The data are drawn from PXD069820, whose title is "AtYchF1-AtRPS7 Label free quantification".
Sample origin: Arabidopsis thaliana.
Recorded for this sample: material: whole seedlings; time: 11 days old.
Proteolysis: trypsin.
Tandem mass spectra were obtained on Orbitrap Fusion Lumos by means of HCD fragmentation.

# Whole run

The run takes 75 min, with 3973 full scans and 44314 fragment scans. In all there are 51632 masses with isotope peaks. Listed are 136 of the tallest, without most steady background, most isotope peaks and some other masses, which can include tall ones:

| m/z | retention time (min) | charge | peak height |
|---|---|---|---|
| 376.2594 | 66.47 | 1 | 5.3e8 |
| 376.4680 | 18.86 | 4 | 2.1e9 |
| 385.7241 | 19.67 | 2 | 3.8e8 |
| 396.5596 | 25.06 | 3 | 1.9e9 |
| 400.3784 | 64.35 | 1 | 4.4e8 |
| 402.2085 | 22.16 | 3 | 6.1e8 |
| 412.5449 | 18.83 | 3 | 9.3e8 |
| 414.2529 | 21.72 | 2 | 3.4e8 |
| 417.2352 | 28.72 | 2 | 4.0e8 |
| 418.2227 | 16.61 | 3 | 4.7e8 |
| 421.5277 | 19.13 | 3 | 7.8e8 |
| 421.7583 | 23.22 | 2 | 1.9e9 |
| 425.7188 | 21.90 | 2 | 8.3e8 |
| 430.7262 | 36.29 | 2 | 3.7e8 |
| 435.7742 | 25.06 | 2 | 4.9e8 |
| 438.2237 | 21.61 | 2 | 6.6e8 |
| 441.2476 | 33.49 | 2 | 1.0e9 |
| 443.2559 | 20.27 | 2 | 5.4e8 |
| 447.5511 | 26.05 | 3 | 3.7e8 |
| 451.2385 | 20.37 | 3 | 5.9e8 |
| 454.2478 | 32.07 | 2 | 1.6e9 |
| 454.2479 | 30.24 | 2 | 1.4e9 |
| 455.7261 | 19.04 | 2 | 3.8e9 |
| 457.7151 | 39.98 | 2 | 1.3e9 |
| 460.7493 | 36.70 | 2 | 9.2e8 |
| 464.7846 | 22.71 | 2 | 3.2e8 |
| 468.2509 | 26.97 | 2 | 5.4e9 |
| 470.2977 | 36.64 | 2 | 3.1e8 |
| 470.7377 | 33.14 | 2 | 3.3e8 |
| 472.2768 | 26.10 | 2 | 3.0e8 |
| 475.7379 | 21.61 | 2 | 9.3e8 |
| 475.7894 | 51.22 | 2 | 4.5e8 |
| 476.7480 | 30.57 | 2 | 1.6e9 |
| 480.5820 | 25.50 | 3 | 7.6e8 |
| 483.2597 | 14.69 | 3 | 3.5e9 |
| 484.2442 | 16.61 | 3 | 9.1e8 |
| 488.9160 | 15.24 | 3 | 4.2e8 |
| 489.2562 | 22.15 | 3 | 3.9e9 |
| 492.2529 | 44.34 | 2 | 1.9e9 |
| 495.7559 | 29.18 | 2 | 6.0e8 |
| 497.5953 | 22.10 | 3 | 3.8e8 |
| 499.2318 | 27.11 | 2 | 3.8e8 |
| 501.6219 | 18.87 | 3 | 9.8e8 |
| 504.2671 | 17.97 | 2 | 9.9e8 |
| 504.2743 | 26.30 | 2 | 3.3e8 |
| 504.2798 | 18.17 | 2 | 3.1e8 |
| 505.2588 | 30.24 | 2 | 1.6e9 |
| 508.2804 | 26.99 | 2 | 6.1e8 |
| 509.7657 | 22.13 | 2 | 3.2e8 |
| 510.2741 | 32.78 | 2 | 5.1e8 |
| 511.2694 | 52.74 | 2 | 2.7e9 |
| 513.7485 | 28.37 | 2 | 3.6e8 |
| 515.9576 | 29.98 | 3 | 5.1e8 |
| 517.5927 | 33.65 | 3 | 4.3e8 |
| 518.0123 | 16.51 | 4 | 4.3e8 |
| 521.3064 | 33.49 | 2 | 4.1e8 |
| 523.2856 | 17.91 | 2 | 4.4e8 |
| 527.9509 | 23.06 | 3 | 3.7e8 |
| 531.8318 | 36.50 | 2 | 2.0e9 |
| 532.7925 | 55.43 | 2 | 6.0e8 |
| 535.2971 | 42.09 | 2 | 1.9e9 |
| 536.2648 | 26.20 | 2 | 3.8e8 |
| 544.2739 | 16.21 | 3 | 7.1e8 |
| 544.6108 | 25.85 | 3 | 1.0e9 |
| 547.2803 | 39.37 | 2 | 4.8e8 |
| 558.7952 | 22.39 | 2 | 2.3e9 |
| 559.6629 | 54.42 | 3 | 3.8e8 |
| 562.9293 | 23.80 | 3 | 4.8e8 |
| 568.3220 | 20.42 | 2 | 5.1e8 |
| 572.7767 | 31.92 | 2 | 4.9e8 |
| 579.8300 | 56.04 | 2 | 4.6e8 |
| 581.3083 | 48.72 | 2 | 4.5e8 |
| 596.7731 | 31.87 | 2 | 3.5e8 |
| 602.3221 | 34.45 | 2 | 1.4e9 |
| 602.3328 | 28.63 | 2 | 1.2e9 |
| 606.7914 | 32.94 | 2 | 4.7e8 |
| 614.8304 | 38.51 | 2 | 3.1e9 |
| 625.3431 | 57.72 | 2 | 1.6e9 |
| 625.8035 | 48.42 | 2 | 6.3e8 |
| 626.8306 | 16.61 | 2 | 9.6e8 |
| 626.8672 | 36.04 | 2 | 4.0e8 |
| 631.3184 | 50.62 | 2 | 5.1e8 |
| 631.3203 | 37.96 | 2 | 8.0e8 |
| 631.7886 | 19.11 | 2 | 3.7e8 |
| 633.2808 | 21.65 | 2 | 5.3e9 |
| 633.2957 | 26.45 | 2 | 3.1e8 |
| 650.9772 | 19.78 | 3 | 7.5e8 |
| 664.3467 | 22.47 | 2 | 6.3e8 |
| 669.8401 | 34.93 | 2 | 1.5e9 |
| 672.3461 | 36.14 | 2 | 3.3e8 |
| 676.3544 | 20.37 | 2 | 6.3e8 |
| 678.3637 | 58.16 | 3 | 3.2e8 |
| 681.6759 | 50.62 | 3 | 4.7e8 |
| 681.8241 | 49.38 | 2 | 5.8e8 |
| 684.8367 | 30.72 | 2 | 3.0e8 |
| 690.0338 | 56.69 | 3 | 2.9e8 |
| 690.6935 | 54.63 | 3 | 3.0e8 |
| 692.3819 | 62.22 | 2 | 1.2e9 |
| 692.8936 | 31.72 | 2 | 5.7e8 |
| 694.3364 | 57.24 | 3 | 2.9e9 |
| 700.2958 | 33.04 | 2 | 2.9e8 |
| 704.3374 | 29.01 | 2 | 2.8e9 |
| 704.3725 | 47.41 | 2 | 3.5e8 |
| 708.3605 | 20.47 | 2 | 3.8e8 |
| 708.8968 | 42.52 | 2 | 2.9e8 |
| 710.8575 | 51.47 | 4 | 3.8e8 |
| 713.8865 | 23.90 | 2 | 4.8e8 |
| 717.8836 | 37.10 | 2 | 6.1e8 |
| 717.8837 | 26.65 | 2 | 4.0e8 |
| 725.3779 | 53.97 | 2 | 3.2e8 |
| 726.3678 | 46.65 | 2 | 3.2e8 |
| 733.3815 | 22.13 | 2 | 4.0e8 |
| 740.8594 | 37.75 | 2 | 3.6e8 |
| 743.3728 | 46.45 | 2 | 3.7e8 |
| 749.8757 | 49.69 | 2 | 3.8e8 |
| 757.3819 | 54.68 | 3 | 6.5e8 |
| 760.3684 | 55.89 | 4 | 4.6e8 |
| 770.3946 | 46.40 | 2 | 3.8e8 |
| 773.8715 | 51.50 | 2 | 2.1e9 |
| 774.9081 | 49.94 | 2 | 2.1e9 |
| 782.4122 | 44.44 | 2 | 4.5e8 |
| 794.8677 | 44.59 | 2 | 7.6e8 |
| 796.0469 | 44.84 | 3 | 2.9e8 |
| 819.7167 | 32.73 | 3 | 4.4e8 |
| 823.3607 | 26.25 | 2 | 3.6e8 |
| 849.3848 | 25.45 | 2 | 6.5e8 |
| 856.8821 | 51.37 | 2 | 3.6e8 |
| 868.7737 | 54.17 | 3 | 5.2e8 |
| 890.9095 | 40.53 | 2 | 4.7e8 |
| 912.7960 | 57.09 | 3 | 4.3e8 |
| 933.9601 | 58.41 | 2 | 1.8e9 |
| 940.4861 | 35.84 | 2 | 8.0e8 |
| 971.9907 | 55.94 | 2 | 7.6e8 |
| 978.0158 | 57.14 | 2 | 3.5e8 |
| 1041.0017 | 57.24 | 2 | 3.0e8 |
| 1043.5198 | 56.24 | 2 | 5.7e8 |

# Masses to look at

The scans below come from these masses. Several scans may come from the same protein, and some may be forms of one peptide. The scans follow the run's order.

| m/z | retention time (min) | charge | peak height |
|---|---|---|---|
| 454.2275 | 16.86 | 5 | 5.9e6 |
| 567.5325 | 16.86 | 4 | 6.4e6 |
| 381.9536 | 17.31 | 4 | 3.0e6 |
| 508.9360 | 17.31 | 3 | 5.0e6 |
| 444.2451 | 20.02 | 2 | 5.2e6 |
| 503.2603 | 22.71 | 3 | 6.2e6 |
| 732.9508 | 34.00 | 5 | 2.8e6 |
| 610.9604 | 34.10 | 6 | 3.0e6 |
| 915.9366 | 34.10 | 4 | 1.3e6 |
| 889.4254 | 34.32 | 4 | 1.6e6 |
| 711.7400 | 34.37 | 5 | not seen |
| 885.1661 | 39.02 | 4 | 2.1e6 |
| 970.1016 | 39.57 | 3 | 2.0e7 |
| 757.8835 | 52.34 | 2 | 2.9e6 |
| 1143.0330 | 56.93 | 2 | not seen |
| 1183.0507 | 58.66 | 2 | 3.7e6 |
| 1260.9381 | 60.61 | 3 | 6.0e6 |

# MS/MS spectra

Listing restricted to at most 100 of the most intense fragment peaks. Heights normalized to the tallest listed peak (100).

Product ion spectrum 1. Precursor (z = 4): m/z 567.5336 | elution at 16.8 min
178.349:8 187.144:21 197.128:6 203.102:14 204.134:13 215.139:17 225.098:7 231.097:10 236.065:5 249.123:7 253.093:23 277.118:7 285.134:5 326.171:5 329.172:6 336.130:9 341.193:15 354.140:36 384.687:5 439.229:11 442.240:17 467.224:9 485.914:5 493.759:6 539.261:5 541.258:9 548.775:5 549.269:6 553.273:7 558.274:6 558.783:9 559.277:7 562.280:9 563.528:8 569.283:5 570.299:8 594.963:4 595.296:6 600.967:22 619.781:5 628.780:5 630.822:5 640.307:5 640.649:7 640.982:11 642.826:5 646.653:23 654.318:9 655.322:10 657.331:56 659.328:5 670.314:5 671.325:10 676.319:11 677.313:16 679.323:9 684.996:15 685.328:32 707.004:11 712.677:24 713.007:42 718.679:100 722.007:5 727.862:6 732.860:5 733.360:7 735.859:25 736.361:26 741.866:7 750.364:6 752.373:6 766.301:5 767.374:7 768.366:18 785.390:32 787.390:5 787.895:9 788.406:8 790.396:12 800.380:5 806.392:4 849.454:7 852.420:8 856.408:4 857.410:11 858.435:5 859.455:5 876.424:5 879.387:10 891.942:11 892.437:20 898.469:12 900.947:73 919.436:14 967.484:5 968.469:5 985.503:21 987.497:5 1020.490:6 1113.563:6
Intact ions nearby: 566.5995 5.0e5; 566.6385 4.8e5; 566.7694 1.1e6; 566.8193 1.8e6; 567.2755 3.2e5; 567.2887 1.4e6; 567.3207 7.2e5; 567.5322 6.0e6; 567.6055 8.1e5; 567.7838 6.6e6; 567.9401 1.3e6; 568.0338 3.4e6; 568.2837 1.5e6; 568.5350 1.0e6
Assigned peaks: 204.134 y2+, 341.193 y3+, 442.240 y4+, 570.299 y5+, 657.331 y6+, 329.172 y6++, 785.390 y7+, 898.469 y8+, 985.503 y9+, 1113.563 y10+, 630.822 y11++, 787.895 y14++, 852.420 y15++, 900.947 y16++, 600.967 y16+++, 646.653 y17+++, 684.996 y18+++, 718.679 y19+++, 539.261 y19++++, 215.139 b2+, 467.224 b4+, 879.387 b8+, 685.328 b12++, 741.866 b13++, 553.273 y5-NH3+, 640.307 y6-NH3+, 767.374 y7-H2O+, 768.366 y7-NH3+, 384.687 y7-NH3++, 548.775 y10-NH3++, 891.942 y16-H2O++, 892.437 y16-NH3++, 197.128 b2-H2O+, 676.319 b12-H2O++, 732.860 b13-H2O++, 187.144 a2+, 439.229 a4+, 225.098 int DH-CO, 253.093 int DH, 336.130 int TDH-H2O, 354.140 int TDH, 541.258 int PEADK, 733.360 b13-H2O++ iso1
Interpretation: ITDHPEADKFQSLQSQTHGK
Estimated confidence: 99%
Source protein: hypothetical protein (At4g37300, A0A7G2F438)

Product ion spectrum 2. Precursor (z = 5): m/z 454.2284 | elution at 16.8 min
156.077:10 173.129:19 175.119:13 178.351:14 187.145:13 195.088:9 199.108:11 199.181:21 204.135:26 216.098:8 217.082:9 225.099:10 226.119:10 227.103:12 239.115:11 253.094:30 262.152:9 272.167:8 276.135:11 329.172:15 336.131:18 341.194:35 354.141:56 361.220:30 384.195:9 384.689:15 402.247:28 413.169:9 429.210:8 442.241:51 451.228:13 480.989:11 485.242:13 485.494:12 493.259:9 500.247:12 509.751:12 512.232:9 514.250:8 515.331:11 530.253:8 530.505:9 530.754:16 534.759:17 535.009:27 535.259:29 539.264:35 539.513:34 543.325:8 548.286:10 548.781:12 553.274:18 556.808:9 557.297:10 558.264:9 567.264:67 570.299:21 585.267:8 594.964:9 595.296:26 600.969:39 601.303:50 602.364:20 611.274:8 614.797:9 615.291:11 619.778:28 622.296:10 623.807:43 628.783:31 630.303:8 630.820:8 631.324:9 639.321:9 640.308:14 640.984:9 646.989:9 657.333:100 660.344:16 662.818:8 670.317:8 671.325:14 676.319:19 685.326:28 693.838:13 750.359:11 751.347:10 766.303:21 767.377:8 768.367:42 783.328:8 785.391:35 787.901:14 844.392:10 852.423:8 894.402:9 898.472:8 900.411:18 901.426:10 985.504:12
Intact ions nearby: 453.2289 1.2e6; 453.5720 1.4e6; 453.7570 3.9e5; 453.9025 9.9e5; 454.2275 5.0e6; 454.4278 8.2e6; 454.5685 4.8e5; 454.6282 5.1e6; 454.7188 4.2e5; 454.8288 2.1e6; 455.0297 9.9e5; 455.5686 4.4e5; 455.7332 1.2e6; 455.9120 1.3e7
Same neutral mass as scan 1, at another charge and at about the same time. The peaks in common include that scan's y6++, y7+, y8+, y9+, y11++, y14++, y15++ and y16+++.
Assigned peaks: 204.135 y2+, 341.194 y3+, 442.241 y4+, 570.299 y5+, 657.333 y6+, 329.172 y6++, 785.391 y7+, 898.472 y8+, 985.504 y9+, 493.259 y9++, 630.820 y11++, 787.901 y14++, 852.423 y15++, 600.969 y16+++, 685.326 b12++, 553.274 y5-NH3+, 639.321 y6-H2O+, 640.308 y6-NH3+, 767.377 y7-H2O+, 768.367 y7-NH3+, 384.195 y7-H2O++, 384.689 y7-NH3++, 548.286 y10-H2O++, 676.319 b12-H2O++, 187.145 a2+, 336.131 int TDH-H2O, 354.141 int TDH, 413.169 int PEAD, 601.303 y16+++ iso1, 631.324 y11++ iso1
Interpretation: ITDHPEADKFQSLQSQTHGK
Estimated confidence: 99%
Source protein: hypothetical protein (At4g37300, A0A7G2F438)
Probably co-isolated: KGQDAEQSLLNR [z=3] - 175.119 y1+, 402.247 y3+, 429.210 b4+, 500.247 b5+, 515.331 y4+, 602.364 y5+

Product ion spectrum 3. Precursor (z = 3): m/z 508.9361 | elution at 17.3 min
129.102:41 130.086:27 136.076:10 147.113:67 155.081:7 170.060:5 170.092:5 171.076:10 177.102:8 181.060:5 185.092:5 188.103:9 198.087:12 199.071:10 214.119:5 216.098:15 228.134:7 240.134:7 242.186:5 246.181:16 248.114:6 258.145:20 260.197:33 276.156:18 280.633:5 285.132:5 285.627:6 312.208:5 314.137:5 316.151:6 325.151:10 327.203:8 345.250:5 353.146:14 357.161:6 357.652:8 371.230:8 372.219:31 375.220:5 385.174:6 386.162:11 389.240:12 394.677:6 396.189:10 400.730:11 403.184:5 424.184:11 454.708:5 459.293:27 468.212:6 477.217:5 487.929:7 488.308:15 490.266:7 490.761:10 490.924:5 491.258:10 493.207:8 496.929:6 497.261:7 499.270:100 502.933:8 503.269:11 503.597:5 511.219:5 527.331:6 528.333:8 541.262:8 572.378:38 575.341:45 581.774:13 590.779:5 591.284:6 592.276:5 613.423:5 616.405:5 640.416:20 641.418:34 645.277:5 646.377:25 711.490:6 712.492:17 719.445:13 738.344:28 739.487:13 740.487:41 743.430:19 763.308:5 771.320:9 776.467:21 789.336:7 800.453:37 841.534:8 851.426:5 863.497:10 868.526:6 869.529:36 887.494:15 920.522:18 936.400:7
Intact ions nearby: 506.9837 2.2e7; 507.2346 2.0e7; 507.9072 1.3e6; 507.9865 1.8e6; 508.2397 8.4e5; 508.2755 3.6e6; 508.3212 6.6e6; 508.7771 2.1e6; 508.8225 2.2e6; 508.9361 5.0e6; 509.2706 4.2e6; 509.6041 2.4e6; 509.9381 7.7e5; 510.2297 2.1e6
Assigned peaks: 147.113 y1+, 246.181 y2+, 345.250 y3+, 459.293 y4+, 572.378 y5+, 719.445 y6+, 776.467 y7+, 863.497 y8+, 920.522 y9+, 403.184 b3+, 477.217 b9++, 590.779 b11++, 129.102 y1-H2O+, 130.086 y1-NH3+, 248.114 b2-H2O+, 385.174 b3-H2O+, 386.162 b3-NH3+, 645.277 b6-NH3+, 789.336 b8-NH3+, 394.677 b8-H2O++, 936.400 b9-NH3+, 468.212 b9-H2O++, 581.774 b11-H2O++, 502.933 parent-H2O+++, 327.203 int INV, 503.269 parent-H2O+++ iso1, 591.284 b11++ iso1
Interpretation: QHHTTGSGFINVVK
Estimated confidence: 99%
Source protein: hypothetical protein (At4g37300, A0A7G2F438)
Probably co-isolated: QSGPASVEIK [z=2] - 216.098 b2+, 260.197 y2+, 389.240 y3+, 488.308 y4+, 575.341 y5+, 646.377 y6+, 743.430 y7+, 800.453 y8+

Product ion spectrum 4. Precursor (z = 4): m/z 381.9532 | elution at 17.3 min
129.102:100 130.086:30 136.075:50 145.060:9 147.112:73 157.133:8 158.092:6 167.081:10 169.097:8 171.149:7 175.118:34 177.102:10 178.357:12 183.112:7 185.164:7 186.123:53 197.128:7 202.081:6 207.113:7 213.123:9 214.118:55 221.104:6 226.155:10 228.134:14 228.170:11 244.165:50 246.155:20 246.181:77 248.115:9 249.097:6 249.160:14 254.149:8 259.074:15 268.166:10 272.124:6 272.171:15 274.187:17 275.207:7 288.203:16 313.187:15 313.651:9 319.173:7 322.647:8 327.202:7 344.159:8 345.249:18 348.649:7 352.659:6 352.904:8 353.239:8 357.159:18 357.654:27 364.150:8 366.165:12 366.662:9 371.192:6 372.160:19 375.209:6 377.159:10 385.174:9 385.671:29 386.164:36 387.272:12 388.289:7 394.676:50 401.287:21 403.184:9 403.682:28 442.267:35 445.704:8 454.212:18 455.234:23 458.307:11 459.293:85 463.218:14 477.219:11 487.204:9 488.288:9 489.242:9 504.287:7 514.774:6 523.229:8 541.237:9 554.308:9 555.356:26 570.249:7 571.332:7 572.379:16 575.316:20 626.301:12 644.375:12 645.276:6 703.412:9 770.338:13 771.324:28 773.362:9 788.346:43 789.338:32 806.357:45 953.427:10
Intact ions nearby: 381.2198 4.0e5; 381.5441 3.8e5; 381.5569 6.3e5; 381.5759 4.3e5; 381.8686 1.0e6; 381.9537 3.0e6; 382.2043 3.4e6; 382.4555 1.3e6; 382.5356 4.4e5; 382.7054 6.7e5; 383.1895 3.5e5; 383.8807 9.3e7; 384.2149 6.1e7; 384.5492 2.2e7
Same neutral mass as scan 3, in a different charge state and at about the same time. Recurring here: scan 3's b3+, b9++, y1+, y2+, y3+, y4+ and y5+.
Assigned peaks: 147.112 y1+, 246.181 y2+, 345.249 y3+, 459.293 y4+, 572.379 y5+, 403.184 b3+, 806.357 b8+, 403.682 b8++, 953.427 b9+, 477.219 b9++, 129.102 y1-H2O+, 130.086 y1-NH3+, 228.170 y2-H2O+, 442.267 y4-NH3+, 555.356 y5-NH3+, 248.115 b2-H2O+, 249.097 b2-NH3+, 385.174 b3-H2O+, 386.164 b3-NH3+, 487.204 b4-NH3+, 645.276 b6-NH3+, 322.647 b6-H2O++, 366.165 b7-H2O++, 366.662 b7-NH3++, 788.346 b8-H2O+, 789.338 b8-NH3+, 394.676 b8-H2O++, 202.081 int GSG, 313.187 int NVV, 327.202 int INV
Interpretation: QHHTTGSGFINVVK
Estimated confidence: 99%
Source protein: hypothetical protein (At4g37300, A0A7G2F438)

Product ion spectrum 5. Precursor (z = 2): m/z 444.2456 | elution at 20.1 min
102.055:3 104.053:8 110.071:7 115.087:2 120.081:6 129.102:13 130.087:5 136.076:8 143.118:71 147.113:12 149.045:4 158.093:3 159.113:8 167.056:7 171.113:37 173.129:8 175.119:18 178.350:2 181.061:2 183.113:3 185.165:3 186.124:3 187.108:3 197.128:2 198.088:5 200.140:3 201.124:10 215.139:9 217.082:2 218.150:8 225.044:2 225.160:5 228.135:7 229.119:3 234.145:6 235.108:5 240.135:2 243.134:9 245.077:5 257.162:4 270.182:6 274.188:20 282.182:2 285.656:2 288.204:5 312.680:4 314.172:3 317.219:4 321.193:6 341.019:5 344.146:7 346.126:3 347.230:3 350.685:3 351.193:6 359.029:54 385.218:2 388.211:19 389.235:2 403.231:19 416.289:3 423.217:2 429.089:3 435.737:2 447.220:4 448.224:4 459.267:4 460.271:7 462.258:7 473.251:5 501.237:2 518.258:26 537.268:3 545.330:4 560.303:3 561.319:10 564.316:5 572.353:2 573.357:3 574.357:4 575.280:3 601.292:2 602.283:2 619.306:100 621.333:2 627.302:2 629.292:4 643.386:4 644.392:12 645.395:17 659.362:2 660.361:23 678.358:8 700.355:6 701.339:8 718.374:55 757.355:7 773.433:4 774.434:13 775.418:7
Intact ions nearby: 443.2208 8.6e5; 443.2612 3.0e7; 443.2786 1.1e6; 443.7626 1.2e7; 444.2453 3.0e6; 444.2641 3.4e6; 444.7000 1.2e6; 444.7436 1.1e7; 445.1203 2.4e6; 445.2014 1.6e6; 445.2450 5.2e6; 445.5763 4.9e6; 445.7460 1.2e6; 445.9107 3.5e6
Assigned peaks: 147.113 y1+, 218.150 y2+, 317.219 y3+, 416.289 y4+, 545.330 y5+, 660.361 y6+, 228.135 b3+, 129.102 y1-H2O+, 130.087 y1-NH3+, 201.124 y2-NH3+, 200.140 a3+, 435.737 parent-NH3++, 102.055 imm. E
Interpretation: GGIDEVVAK
Estimated confidence: 90%
Source protein: ATP synthase subunit beta-1, mitochondrial (At5g08670, P83483) (or a close relative)

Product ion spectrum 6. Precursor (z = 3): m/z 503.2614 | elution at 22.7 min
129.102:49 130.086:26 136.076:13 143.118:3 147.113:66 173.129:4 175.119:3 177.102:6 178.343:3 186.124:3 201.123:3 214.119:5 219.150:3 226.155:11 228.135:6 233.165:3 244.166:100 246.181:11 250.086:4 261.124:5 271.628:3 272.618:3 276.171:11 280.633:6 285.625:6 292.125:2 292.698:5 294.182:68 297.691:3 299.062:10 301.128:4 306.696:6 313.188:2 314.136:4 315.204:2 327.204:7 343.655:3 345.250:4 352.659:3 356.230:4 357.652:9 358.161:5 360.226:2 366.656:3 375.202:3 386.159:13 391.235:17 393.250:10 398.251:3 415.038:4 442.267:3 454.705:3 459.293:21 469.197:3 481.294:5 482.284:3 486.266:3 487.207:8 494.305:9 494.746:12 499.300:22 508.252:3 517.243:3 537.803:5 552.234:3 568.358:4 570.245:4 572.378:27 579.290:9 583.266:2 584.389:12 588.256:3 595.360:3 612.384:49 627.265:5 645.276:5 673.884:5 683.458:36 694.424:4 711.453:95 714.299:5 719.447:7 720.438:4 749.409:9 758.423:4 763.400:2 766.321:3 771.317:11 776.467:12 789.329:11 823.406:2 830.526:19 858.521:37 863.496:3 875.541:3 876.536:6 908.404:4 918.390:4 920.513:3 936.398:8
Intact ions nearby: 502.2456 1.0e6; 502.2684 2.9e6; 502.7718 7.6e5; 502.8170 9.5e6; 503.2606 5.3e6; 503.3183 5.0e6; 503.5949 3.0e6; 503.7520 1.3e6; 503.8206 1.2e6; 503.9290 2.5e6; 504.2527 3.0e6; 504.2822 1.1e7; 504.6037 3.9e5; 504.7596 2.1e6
Against scan 4, the neutral mass is about 17.02 Da lighter. The peaks in common include that scan's y1+, y2+, y3+, y4+ and y5+. Shifted by that mass: that scan's b3+ to 386.159, b8+ to 789.329, b9+ to 936.398.
Assigned peaks: 147.113 y1+, 246.181 y2+, 345.250 y3+, 173.129 y3++, 459.293 y4+, 572.378 y5+, 719.447 y6+, 360.226 y6++, 776.467 y7+, 863.496 y8+, 920.513 y9+, 386.159 b3+, 487.207 b4+, 588.256 b5+, 645.276 b6+, 366.656 b7++, 789.329 b8+, 936.398 b9+, 129.102 y1-H2O+, 130.086 y1-NH3+, 442.267 y4-NH3+, 469.197 b4-H2O+, 570.245 b5-H2O+, 285.625 b5-H2O++, 627.265 b6-H2O+, 314.136 b6-H2O++, 714.299 b7-H2O+, 357.652 b7-H2O++, 771.317 b8-H2O+, 918.390 b9-H2O+, 358.161 a3+, 908.404 a9+, 313.188 int NVV, 327.204 int INV, 375.202 int FIN
Interpretation: (-17.03)-QHHTTGSGFINVVK
Estimated confidence: 99%
Source protein: hypothetical protein (At4g37300, A0A7G2F438)
Probably co-isolated: RLQTIVFK [z=2] - 294.182 y2+, 393.250 y3+, 398.251 b3+, 499.300 b4+, 612.384 b5+, 711.453 b6+, 858.521 b7+

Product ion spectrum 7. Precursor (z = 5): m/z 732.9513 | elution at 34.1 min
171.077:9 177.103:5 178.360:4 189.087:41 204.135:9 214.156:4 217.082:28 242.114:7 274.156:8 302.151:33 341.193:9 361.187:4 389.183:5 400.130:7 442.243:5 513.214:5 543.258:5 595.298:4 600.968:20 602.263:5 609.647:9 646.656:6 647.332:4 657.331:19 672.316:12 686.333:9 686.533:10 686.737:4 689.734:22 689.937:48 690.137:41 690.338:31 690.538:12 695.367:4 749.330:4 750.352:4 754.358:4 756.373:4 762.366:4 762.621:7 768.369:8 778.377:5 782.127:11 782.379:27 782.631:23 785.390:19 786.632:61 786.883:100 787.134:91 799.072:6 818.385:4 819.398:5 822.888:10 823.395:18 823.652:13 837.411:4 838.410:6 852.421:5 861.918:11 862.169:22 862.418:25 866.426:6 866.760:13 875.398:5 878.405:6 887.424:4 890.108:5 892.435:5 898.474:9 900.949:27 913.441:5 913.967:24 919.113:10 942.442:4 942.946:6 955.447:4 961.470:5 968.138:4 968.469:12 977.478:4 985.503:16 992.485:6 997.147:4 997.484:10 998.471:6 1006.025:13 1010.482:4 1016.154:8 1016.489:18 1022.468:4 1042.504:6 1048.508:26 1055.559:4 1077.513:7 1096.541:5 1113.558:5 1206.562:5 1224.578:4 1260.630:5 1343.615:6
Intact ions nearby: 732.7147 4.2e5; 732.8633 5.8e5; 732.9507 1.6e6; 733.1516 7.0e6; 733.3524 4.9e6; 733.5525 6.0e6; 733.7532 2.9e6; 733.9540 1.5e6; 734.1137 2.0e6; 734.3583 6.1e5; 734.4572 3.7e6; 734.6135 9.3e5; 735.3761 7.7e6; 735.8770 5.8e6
Relative to scan 2, the neutral mass is about 1393.61 Da heavier. The peaks in common include scan 2's y3+, y4+, y6+, y7+, y8+, y9+, y15++ and y16+++.
Assigned peaks: 204.135 y2+, 341.193 y3+, 442.243 y4+, 657.331 y6+, 785.390 y7+, 898.474 y8+, 985.503 y9+, 1113.558 y10+, 1260.630 y11+, 852.421 y15++, 900.949 y16++, 600.968 y16+++, 646.656 y17+++, 1077.513 y19++, 756.373 y20+++, 799.072 y21+++, 837.411 y22+++, 866.426 y23+++, 890.108 y24+++, 919.113 y25+++, 968.138 y26+++, 997.147 y27+++, 1016.154 y28+++, 1048.508 y29+++, 689.734 y32^5, 217.082 b2+, 754.358 b15++, 768.369 y7-NH3+, 1096.541 y10-NH3+, 892.435 y16-NH3++, 189.087 a2+, 242.114 int PGS, 302.151 int PGF, 389.183 int FPGS, 543.258 int PGFPGS, 689.937 y32^5 iso1, 690.137 y32^5 iso2, 690.338 y32^5 iso3, 866.760 y23+++ iso1, 968.469 y26+++ iso1, 997.484 y27+++ iso1, 1016.489 y28+++ iso1
Interpretation: SEPGFPGSFSASDKITDHPEADKFQSLQSQTHGK
Estimated confidence: 99%
Source protein: hypothetical protein (At4g37300, A0A7G2F438)

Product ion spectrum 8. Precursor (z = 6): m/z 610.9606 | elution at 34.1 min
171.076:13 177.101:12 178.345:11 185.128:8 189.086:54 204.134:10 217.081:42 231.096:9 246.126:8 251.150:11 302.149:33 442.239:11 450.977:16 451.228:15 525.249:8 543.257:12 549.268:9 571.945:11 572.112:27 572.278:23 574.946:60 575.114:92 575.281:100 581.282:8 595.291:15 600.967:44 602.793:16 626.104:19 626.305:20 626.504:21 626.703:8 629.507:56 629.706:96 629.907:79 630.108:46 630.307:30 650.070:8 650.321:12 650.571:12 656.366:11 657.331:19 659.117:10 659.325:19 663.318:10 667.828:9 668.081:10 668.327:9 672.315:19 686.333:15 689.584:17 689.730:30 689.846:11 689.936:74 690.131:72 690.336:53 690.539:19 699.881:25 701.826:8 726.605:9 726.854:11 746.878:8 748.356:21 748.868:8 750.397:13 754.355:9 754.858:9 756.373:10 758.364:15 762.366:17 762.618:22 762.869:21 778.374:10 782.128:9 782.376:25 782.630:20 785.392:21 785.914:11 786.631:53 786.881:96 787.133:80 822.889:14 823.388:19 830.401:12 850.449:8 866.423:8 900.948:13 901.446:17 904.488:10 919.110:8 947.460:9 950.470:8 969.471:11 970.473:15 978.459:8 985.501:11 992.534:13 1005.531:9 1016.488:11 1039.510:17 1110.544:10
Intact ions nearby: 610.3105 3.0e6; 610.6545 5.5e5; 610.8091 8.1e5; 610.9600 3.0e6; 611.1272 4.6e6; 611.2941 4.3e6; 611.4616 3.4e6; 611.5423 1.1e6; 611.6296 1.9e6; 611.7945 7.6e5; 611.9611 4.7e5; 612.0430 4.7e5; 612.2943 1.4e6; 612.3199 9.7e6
The same neutral mass as scan 7, in a different charge state and at about the same time. Recurring here: scan 7's y6+, y7+, y9+, y16++, y16+++, y20+++, y23+++ and y25+++.
Assigned peaks: 204.134 y2+, 442.239 y4+, 657.331 y6+, 785.392 y7+, 985.501 y9+, 900.948 y16++, 600.967 y16+++, 969.471 y17++, 756.373 y20+++, 866.423 y23+++, 919.110 y25+++, 574.946 y32^6, 217.081 b2+, 754.355 b15++, 189.086 a2+, 575.114 y32^6 iso1, 575.281 y32^6 iso2, 754.858 b15++ iso1, 901.446 y16++ iso1
Interpretation: SEPGFPGSFSASDKITDHPEADKFQSLQSQTHGK
Estimated confidence: 90%
Source protein: hypothetical protein (At4g37300, A0A7G2F438)

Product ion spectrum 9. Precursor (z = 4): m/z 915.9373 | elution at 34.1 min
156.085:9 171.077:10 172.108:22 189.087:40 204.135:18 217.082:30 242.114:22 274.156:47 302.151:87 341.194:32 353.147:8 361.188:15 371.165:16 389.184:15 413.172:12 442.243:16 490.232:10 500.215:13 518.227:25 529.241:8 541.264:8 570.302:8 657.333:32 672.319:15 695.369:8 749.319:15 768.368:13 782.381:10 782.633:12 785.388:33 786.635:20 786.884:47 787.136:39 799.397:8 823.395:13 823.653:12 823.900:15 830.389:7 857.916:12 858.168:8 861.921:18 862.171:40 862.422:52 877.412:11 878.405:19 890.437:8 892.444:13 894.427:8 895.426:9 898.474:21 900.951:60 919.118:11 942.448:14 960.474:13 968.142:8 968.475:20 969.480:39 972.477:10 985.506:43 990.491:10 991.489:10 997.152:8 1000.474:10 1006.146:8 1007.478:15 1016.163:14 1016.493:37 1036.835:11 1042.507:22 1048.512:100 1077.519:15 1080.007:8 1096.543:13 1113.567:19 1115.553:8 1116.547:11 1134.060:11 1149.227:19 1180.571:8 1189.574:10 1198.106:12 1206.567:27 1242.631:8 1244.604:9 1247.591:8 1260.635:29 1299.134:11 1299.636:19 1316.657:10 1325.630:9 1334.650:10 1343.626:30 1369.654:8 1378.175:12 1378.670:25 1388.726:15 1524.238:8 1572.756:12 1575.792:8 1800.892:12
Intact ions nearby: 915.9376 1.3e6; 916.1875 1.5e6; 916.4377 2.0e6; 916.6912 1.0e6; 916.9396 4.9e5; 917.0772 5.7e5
Same neutral mass as scan 7, at another charge and at about the same time. Recurring here: that scan's y11+, y16++, y19++, y25+++, y26+++, y27+++, y28+++ and y29+++.
Assigned peaks: 204.135 y2+, 341.194 y3+, 442.243 y4+, 570.302 y5+, 657.333 y6+, 785.388 y7+, 898.474 y8+, 985.506 y9+, 1113.567 y10+, 1260.635 y11+, 1388.726 y12+, 1800.892 y16+, 900.951 y16++, 969.480 y17++, 1077.519 y19++, 1134.060 y20++, 1198.106 y21++, 1299.134 y23++, 1334.650 y24++, 1378.175 y25++, 919.118 y25+++, 968.142 y26+++, 997.152 y27+++, 1016.163 y28+++, 1048.512 y29+++, 1116.547 y31+++, 861.921 y32++++, 217.082 b2+, 518.227 b5+, 768.368 y7-NH3+, 968.475 y9-NH3+, 1096.543 y10-NH3+, 1242.631 y11-H2O+, 892.444 y16-NH3++, 960.474 y17-H2O++, 1369.654 y25-NH3++, 353.147 b4-H2O+, 500.215 b5-H2O+, 189.087 a2+, 490.232 a5+, 242.114 int PGS, 302.151 int PGF, 389.184 int FPGS, 541.264 int PEADK, 862.171 y32++++ iso1, 862.422 y32++++ iso2, 1016.493 y28+++ iso1, 1299.636 y23++ iso1, 1378.670 y25++ iso1
Interpretation: SEPGFPGSFSASDKITDHPEADKFQSLQSQTHGK
Estimated confidence: 99%
Source protein: hypothetical protein (At4g37300, A0A7G2F438)

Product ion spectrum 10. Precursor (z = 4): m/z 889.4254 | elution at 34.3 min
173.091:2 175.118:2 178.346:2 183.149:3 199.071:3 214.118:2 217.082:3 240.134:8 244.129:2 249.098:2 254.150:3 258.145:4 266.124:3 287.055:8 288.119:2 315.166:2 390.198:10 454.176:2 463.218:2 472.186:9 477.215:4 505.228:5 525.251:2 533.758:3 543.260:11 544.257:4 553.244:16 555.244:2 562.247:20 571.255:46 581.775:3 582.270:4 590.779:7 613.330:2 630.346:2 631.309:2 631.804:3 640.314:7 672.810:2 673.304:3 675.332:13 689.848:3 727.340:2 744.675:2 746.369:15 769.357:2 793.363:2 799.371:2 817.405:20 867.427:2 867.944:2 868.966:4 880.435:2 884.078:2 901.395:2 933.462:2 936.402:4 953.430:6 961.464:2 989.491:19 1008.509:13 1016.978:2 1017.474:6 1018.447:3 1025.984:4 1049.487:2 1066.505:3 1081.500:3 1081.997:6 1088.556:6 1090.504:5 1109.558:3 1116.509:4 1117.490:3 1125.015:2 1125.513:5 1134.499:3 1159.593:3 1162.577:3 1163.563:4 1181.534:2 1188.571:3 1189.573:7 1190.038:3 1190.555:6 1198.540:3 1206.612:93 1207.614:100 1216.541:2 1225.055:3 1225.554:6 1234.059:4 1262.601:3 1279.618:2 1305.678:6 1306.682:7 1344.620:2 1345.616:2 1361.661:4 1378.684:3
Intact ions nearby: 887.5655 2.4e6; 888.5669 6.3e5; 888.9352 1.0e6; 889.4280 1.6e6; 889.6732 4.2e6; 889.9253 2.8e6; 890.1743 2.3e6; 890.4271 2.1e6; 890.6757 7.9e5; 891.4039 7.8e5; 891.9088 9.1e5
Assigned peaks: 390.198 y4+, 505.228 y5+, 562.247 y6+, 675.332 y7+, 746.369 y8+, 817.405 y9+, 989.491 y11+, 1088.556 y12+, 1159.593 y13+, 266.124 b2+, 953.430 b9+, 477.215 b9++, 1066.505 b10+, 533.758 b10++, 590.779 b11++, 1279.618 b12+, 640.314 b12++, 1378.684 b13+, 689.848 b13++, 961.464 b18++, 1025.984 b19++, 1090.504 b20++, 727.340 b20+++, 1198.540 b22++, 799.371 b22+++, 1234.059 b23++, 258.145 y2-H2O+, 315.166 y3-H2O+, 249.098 b2-NH3+, 936.402 b9-NH3+, 1049.487 b10-NH3+, 581.775 b11-H2O++, 582.270 b11-NH3++, 1262.601 b12-NH3+, 631.309 b12-H2O++, 631.804 b12-NH3++, 1361.661 b13-NH3+, 1016.978 b19-H2O++, 1081.500 b20-H2O++, 1081.997 b20-NH3++, 1125.015 b21-H2O++, 1125.513 b21-NH3++, 1190.038 b22-NH3++, 1225.055 b23-H2O++, 1225.554 b23-NH3++, 214.118 int AAA, 244.129 int TAA, 288.119 int SEA
Interpretation: QHHTTGSGFINVVKEDNGEESEAVTAAAIGDGGEK
Estimated confidence: 99%
Source protein: hypothetical protein (At4g37300, A0A7G2F438)

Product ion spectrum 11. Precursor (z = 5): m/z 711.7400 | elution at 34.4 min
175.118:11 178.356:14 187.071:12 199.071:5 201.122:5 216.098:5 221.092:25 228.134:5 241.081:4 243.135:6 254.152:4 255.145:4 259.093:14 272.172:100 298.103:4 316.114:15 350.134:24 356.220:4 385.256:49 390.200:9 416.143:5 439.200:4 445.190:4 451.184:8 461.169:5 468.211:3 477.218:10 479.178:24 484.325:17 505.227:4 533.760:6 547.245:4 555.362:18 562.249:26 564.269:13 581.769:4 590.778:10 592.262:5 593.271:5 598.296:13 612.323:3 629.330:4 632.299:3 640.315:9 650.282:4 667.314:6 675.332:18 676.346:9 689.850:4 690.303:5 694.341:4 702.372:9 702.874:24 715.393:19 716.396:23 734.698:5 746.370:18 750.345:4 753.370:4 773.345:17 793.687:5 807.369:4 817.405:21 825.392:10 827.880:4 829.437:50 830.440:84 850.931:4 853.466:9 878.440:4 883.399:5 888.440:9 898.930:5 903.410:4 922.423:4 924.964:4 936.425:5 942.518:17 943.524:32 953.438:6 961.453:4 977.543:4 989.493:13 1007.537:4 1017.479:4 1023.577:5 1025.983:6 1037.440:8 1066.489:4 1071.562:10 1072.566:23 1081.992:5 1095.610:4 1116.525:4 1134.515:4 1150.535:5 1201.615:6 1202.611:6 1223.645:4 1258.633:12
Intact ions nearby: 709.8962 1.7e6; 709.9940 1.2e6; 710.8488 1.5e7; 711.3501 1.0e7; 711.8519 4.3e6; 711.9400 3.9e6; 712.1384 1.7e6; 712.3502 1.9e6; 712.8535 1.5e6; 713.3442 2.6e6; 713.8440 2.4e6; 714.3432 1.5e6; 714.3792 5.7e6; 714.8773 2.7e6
The same neutral mass as scan 10, at another charge and at about the same time. Recurring here: that scan's b19++, y4+, y5+, y6+, y7+, y8+, y9+ and y11+.
Assigned peaks: 390.200 y4+, 505.227 y5+, 562.249 y6+, 675.332 y7+, 746.370 y8+, 817.405 y9+, 888.440 y10+, 989.493 y11+, 953.438 b9+, 477.218 b9++, 533.760 b10++, 590.778 b11++, 640.315 b12++, 689.850 b13++, 961.453 b18++, 1025.983 b19++, 1017.479 b30+++, 468.211 b9-H2O++, 581.769 b11-H2O++, 1081.992 b20-NH3++
Interpretation: QHHTTGSGFINVVKEDNGEESEAVTAAAIGDGGEK
Estimated confidence: 90%
Source protein: hypothetical protein (At4g37300, A0A7G2F438)
Probably co-isolated: YGEEINC(+57.02)AVIPR [z=2] - 175.118 y1+, 221.092 b2+, 272.172 y2+, 350.134 b3+, 385.256 y3+, 479.178 b4+, 484.325 y4+, 555.362 y5+, 592.262 b5+, 715.393 y6+, 829.437 y7+, 942.518 y8+, 1071.562 y9+

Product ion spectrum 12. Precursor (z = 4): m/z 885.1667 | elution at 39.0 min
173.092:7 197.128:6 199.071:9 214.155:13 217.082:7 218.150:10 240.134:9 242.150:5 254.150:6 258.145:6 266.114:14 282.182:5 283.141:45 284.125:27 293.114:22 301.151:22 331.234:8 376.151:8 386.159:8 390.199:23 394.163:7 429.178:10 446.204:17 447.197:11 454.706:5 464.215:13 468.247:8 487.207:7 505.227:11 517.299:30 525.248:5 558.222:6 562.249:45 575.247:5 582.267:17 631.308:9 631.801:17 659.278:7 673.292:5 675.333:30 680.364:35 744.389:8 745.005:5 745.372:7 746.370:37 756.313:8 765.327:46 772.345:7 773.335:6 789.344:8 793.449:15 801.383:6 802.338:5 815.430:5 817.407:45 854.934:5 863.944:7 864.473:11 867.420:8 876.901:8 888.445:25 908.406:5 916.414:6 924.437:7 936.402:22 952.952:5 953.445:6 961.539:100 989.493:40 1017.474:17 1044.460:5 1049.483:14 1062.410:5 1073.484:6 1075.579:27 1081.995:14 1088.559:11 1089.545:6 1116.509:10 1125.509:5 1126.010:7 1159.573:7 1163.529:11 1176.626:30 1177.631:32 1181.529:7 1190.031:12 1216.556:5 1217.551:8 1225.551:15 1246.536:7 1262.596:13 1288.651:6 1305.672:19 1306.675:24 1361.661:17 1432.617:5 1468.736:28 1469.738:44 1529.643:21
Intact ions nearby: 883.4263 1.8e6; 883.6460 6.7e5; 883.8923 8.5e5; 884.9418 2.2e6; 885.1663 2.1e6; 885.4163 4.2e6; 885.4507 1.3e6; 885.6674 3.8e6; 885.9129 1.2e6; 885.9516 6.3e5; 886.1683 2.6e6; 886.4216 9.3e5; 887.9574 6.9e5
Relative to scan 11, this peptide measures about 17.03 Da lighter. Shared peaks include scan 11's y4+, y5+, y6+, y7+, y8+, y9+, y10+ and y11+. Shifted by that mass, divided by the ion's charge: that scan's b9+ to 936.402, b10++ to 525.248, b11++ to 582.267, b12++ to 631.801, b18++ to 952.952.
Assigned peaks: 390.199 y4+, 505.227 y5+, 562.249 y6+, 675.333 y7+, 746.370 y8+, 817.407 y9+, 888.445 y10+, 989.493 y11+, 1088.559 y12+, 1288.651 y14+, 386.159 b3+, 487.207 b4+, 936.402 b9+, 1049.483 b10+, 525.248 b10++, 1163.529 b11+, 582.267 b11++, 1262.596 b12+, 631.801 b12++, 1361.661 b13+, 867.420 b16++, 924.437 b17++, 952.952 b18++, 1017.474 b19++, 1081.995 b20++, 1125.509 b21++, 1190.031 b22++, 1225.551 b23++, 258.145 y2-H2O+, 1073.484 b20-NH3++, 1116.509 b21-H2O++, 1181.529 b22-NH3++, 1216.556 b23-H2O++, 908.406 a9+, 242.150 int AIG, 953.445 b18++ iso1, 1126.010 b21++ iso1
Interpretation: (-17.03)-QHHTTGSGFINVVKEDNGEESEAVTAAAIGDGGEK
Estimated confidence: 99%
Source protein: hypothetical protein (At4g37300, A0A7G2F438)

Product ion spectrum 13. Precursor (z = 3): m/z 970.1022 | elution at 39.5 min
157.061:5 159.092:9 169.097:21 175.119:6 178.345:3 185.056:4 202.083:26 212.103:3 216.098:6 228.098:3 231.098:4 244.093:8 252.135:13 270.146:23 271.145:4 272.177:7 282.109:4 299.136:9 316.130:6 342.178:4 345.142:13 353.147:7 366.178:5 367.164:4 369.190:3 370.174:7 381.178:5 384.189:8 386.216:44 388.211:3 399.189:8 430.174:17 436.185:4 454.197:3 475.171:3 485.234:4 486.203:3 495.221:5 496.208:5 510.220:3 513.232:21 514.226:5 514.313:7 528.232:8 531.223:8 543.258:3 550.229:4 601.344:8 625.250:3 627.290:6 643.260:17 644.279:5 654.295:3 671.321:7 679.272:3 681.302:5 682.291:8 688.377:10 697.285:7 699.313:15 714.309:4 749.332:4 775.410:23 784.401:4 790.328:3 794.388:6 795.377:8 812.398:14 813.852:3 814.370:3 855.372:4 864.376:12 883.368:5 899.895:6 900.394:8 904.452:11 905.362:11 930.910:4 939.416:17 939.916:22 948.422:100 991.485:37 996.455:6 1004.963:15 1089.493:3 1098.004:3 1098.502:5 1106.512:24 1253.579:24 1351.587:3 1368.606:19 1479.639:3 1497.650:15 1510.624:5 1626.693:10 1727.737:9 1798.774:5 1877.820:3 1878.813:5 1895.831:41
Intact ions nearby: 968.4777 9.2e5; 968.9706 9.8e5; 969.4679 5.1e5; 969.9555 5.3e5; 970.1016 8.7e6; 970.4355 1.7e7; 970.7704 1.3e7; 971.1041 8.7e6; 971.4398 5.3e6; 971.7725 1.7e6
Assigned peaks: 175.119 y1+, 386.216 y3+, 514.313 y4+, 601.344 y5+, 688.377 y6+, 775.410 y7+, 388.211 y7++, 904.452 y8+, 991.485 y9+, 1106.512 y10+, 1253.579 y11+, 627.290 y11++, 1368.606 y12+, 1497.650 y13+, 749.332 y13++, 1626.693 y14+, 813.852 y14++, 1727.737 y15+, 864.376 y15++, 1798.774 y16+, 899.895 y16++, 1895.831 y17+, 948.422 y17++, 1004.963 y18++, 1098.004 y19++, 202.083 b2+, 299.136 b3+, 370.174 b4+, 714.309 b7+, 900.394 b8+, 369.190 y3-NH3+, 1089.493 y10-NH3+, 1351.587 y12-NH3+, 1479.639 y13-H2O+, 855.372 y15-H2O++, 1877.820 y17-H2O+, 1878.813 y17-NH3+, 939.416 y17-H2O++, 939.916 y17-NH3++, 185.056 b2-NH3+, 282.109 b3-NH3+, 353.147 b4-NH3+, 454.197 b5-NH3+, 697.285 b7-NH3+, 883.368 b8-NH3+, 996.455 b9-NH3+, 342.178 a4+, 169.097 int PA, 212.103 int NP, 216.098 int TN, 231.098 int TE, 244.093 int NE, 252.135 int PAT-H2O, 270.146 int PAT, 316.130 int EW, 345.142 int TNE, 384.189 int NPAT, 399.189 int PATE, 430.174 int NEW, 475.171 int TEED, 513.232 int PATNE, 528.232 int PATEE, 531.223 int TNEW, 543.258 int NEWI, 643.260 int PATEED, 699.313 int PATNEW, 159.092 imm. W, 1098.502 y19++ iso1
Interpretation: SNPATNEWIPATEEDFDSESSSKPNR
Estimated confidence: 99%
Source protein: hypothetical protein (At4g37300, A0A7G2F438)

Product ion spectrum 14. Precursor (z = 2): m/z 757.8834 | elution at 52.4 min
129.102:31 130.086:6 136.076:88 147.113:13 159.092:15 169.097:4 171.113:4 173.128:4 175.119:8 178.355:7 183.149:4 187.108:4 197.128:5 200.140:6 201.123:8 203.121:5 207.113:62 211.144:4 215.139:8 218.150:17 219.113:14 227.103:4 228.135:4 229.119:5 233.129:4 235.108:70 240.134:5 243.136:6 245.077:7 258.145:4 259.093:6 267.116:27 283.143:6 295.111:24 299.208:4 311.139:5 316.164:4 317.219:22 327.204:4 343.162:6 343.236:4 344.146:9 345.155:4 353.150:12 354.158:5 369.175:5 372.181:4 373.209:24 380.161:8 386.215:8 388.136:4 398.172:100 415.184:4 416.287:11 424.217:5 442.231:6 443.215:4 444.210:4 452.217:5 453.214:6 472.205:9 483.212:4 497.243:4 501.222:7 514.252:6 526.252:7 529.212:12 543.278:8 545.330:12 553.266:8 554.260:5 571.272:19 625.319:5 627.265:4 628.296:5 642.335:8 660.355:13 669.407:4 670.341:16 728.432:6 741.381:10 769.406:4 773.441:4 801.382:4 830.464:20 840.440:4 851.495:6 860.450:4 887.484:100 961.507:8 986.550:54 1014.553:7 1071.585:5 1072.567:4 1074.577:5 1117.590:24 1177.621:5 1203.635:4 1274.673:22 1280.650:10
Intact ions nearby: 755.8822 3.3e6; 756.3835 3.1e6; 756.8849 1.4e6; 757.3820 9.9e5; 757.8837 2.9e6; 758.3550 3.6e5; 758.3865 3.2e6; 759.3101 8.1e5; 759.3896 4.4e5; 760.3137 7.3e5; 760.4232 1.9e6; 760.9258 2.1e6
Against scan 5, the neutral mass is about 627.28 Da heavier. The peaks in common include scan 5's y1+, y2+, y3+, y4+, y5+ and y6+.
Assigned peaks: 147.113 y1+, 218.150 y2+, 317.219 y3+, 416.287 y4+, 545.330 y5+, 660.355 y6+, 773.441 y7+, 830.464 y8+, 887.484 y9+, 986.550 y10+, 1117.590 y11+, 1280.650 y12+, 235.108 b2+, 398.172 b3+, 529.212 b4+, 129.102 y1-H2O+, 130.086 y1-NH3+, 200.140 y2-H2O+, 201.123 y2-NH3+, 299.208 y3-H2O+, 380.161 b3-H2O+, 207.113 a2+, 171.113 int GI, 228.135 int GGI, 229.119 int ID, 245.077 int DE, 267.116 int YM-CO, 283.143 int FY-CO, 295.111 int YM, 311.139 int FY, 327.204 int VGGI, 343.162 int GGID, 344.146 int DEV, 415.184 int GIDE, 443.215 int DEVV, 136.076 imm. Y
Interpretation: SFYMVGGIDEVVAK
Estimated confidence: 99%
Source protein: ATP synthase subunit beta-1, mitochondrial (At5g08670, P83483) (or a close relative)

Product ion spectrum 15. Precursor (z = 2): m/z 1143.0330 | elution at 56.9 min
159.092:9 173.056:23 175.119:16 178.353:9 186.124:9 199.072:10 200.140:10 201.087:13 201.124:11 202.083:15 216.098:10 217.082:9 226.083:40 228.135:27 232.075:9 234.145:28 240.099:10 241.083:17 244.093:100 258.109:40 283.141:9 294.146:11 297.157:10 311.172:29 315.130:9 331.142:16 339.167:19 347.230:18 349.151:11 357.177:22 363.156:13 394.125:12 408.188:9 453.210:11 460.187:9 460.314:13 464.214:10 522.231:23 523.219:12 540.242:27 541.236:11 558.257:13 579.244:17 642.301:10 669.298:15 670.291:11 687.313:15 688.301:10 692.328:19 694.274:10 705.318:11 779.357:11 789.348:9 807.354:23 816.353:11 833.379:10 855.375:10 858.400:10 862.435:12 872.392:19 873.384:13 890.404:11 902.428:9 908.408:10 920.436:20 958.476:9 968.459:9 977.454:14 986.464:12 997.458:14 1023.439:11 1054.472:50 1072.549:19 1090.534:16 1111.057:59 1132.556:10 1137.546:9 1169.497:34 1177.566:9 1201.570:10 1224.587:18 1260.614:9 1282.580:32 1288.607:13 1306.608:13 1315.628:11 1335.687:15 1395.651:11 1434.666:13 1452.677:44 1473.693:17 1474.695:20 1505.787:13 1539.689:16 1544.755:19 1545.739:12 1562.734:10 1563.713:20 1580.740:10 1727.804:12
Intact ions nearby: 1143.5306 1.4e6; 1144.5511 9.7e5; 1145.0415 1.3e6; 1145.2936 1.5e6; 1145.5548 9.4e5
Assigned peaks: 363.156 y3+, 997.458 y8+, 1054.472 y9+, 1169.497 y10+, 1282.580 y11+, 1395.651 y12+, 1452.677 y13+, 1580.740 y14+, 1727.804 y15+, 244.093 b2+, 357.177 b3+, 558.257 b5+, 705.318 b6+, 833.379 b7+, 890.404 b8+, 1288.607 b12+, 258.109 y2-H2O+, 1434.666 y13-H2O+, 1563.713 y14-NH3+, 226.083 b2-H2O+, 339.167 b3-H2O+, 453.210 b4-H2O+, 540.242 b5-H2O+, 687.313 b6-H2O+, 688.301 b6-NH3+, 816.353 b7-NH3+, 872.392 b8-H2O+, 873.384 b8-NH3+, 986.464 b9-NH3+, 1562.734 b14-NH3+, 216.098 a2+, 1260.614 a12+, 173.056 int DG, 186.124 int GK, 199.072 int SE-H2O, 200.140 int NI-CO, 201.124 int LS, 202.083 int NS, 217.082 int SE, 228.135 int NI, 331.142 int NSF-H2O, 349.151 int NSF, 394.125 int YDD, 464.214 int DGKY
Interpretation: ENINSFQGLLDGKYDDLSEQ
Estimated confidence: 99%
Source protein: ATP synthase subunit beta-1, mitochondrial (At5g08670, P83483) (or a close relative)

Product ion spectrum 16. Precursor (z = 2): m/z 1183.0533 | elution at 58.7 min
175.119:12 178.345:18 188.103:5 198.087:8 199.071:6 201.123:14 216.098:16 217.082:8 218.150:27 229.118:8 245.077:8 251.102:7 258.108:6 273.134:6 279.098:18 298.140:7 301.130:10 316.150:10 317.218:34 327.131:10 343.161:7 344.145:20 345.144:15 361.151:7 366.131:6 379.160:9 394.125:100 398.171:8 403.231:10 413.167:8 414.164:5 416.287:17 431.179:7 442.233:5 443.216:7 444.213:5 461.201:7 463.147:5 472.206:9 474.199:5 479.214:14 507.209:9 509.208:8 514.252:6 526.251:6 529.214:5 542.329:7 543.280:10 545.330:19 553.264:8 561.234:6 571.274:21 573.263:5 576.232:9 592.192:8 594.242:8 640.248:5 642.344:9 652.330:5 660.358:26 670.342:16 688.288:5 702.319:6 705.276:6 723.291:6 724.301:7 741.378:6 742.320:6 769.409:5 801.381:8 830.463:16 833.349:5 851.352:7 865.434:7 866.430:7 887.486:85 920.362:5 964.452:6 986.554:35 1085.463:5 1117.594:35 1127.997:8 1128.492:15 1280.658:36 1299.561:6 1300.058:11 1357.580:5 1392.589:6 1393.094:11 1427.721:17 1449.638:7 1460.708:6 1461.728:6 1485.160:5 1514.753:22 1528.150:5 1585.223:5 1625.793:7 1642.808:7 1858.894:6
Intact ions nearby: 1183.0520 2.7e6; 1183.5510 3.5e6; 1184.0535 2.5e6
Against scan 14, the neutral mass is about 850.34 Da heavier. The peaks in common include scan 14's y4+, y5+, y6+, y8+, y9+, y10+, y11+ and y12+.
Assigned peaks: 218.150 y2+, 317.218 y3+, 416.287 y4+, 545.330 y5+, 660.358 y6+, 830.463 y8+, 887.486 y9+, 986.554 y10+, 1117.594 y11+, 1280.658 y12+, 1427.721 y13+, 1514.753 y14+, 1642.808 y15+, 1858.894 y17+, 279.098 b2+, 394.125 b3+, 507.209 b4+, 594.242 b5+, 723.291 b6+, 201.123 y2-NH3+, 642.344 y6-H2O+, 1625.793 y15-NH3+, 576.232 b5-H2O+, 705.276 b6-H2O+, 920.362 b8-H2O+, 251.102 a2+, 366.131 a3+, 479.214 a4+, 188.103 int QS-CO, 198.087 int QS-H2O, 199.071 int SE-H2O, 216.098 int QS, 217.082 int SE, 229.118 int DL, 245.077 int DE, 258.108 int EQ, 298.140 int DLS-H2O, 316.150 int DLS, 343.161 int GGID, 344.145 int DDL, 398.171 int SFY, 431.179 int DDLS, 443.216 int DEVV, 529.214 int SFYM
Interpretation: YDDLSEQSFYMVGGIDEVVAK
Estimated confidence: 99%
Source protein: ATP synthase subunit beta-1, mitochondrial (At5g08670, P83483) (or a close relative)

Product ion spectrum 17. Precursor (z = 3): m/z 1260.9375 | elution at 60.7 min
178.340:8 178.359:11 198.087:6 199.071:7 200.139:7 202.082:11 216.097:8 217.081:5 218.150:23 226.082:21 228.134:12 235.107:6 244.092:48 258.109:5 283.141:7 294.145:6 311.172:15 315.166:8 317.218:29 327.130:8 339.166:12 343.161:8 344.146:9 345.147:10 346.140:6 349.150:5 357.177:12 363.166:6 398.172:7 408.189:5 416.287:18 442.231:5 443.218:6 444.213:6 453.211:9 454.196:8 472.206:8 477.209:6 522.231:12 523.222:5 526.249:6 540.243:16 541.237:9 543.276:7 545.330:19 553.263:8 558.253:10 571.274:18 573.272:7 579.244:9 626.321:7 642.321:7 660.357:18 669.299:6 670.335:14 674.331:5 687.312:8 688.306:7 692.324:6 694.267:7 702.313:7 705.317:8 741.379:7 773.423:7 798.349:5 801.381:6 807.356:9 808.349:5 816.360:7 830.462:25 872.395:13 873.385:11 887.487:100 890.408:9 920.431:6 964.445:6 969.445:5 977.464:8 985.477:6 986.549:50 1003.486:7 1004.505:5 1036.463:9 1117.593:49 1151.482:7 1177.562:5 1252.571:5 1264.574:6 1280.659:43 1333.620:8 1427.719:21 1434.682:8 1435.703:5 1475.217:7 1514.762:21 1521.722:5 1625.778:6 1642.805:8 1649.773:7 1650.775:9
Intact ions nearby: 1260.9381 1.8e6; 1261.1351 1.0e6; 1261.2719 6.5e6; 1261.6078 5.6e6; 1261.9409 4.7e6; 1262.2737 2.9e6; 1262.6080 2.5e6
Compared with scan 16, the neutral mass is about 1415.70 Da heavier. Shared peaks include that scan's y8+, y9+, y10+, y11+, y12+, y13+, y14+ and y15+.
Assigned peaks: 218.150 y2+, 317.218 y3+, 416.287 y4+, 545.330 y5+, 660.357 y6+, 830.462 y8+, 887.487 y9+, 986.549 y10+, 1117.593 y11+, 1280.659 y12+, 1427.719 y13+, 1514.762 y14+, 1642.805 y15+, 244.092 b2+, 357.177 b3+, 558.253 b5+, 705.317 b6+, 890.408 b8+, 1003.486 b9+, 200.139 y2-H2O+, 1625.778 y15-NH3+, 226.082 b2-H2O+, 339.166 b3-H2O+, 453.211 b4-H2O+, 454.196 b4-NH3+, 540.243 b5-H2O+, 687.312 b6-H2O+, 816.360 b7-NH3+, 872.395 b8-H2O+, 873.385 b8-NH3+, 985.477 b9-H2O+, 216.097 a2+, 199.071 int SE-H2O, 202.082 int NS, 217.081 int SE, 228.134 int NI, 235.107 int SF, 258.109 int EQ, 315.166 int INS, 343.161 int GGID, 344.146 int DDL, 349.150 int NSF, 363.166 int SFQ, 398.172 int SFY, 443.218 int DEVV, 477.209 int NSFQ
Interpretation: ENINSFQGLLDGKYDDLSEQSFYMVGGIDEVVAK
Estimated confidence: 99%
Source protein: ATP synthase subunit beta-1, mitochondrial (At5g08670, P83483) (or a close relative)

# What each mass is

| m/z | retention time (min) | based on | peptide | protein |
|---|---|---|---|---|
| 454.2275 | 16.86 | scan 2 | ITDHPEADKFQSLQSQTHGK | hypothetical protein (A0A7G2F438) |
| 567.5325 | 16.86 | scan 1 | ITDHPEADKFQSLQSQTHGK | hypothetical protein (A0A7G2F438) |
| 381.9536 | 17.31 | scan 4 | QHHTTGSGFINVVK | hypothetical protein (A0A7G2F438) |
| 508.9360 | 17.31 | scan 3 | QHHTTGSGFINVVK | hypothetical protein (A0A7G2F438) |
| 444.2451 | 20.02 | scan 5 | GGIDEVVAK | At5g08670 (or a close relative) |
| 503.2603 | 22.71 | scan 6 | (-17.03)-QHHTTGSGFINVVK | hypothetical protein (A0A7G2F438) |
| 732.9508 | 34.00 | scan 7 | SEPGFPGSFSASDKITDHPEADKFQSLQSQTHGK | hypothetical protein (A0A7G2F438) |
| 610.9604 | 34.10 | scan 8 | SEPGFPGSFSASDKITDHPEADKFQSLQSQTHGK | hypothetical protein (A0A7G2F438) |
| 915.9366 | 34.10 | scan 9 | SEPGFPGSFSASDKITDHPEADKFQSLQSQTHGK | hypothetical protein (A0A7G2F438) |
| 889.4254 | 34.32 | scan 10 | QHHTTGSGFINVVKEDNGEESEAVTAAAIGDGGEK | hypothetical protein (A0A7G2F438) |
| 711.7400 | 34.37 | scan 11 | QHHTTGSGFINVVKEDNGEESEAVTAAAIGDGGEK | hypothetical protein (A0A7G2F438) |
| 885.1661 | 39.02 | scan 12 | (-17.03)-QHHTTGSGFINVVKEDNGEESEAVTAAAIGDGGEK | hypothetical protein (A0A7G2F438) |
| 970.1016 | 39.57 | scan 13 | SNPATNEWIPATEEDFDSESSSKPNR | hypothetical protein (A0A7G2F438) |
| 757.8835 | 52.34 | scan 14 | SFYMVGGIDEVVAK | At5g08670 (or a close relative) |
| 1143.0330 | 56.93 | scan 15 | ENINSFQGLLDGKYDDLSEQ | At5g08670 (or a close relative) |
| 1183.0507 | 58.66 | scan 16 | YDDLSEQSFYMVGGIDEVVAK | At5g08670 (or a close relative) |
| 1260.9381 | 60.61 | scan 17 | ENINSFQGLLDGKYDDLSEQSFYMVGGIDEVVAK | At5g08670 (or a close relative) |

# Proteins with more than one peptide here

- Scans 1, 2, 3, 4, 6, 7, 8, 9, 10, 11, 12 and 13: 5 peptides of hypothetical protein (At4g37300, A0A7G2F438). These scans cover residues 43-76, 105-139 and 144-169 of its 173 residues.
- Scans 5, 14, 15, 16 and 17: 5 peptides of ATP synthase subunit beta-1, mitochondrial (At5g08670, P83483). These scans cover residues 513-546 of its 556 residues. Each could also come from a close relative.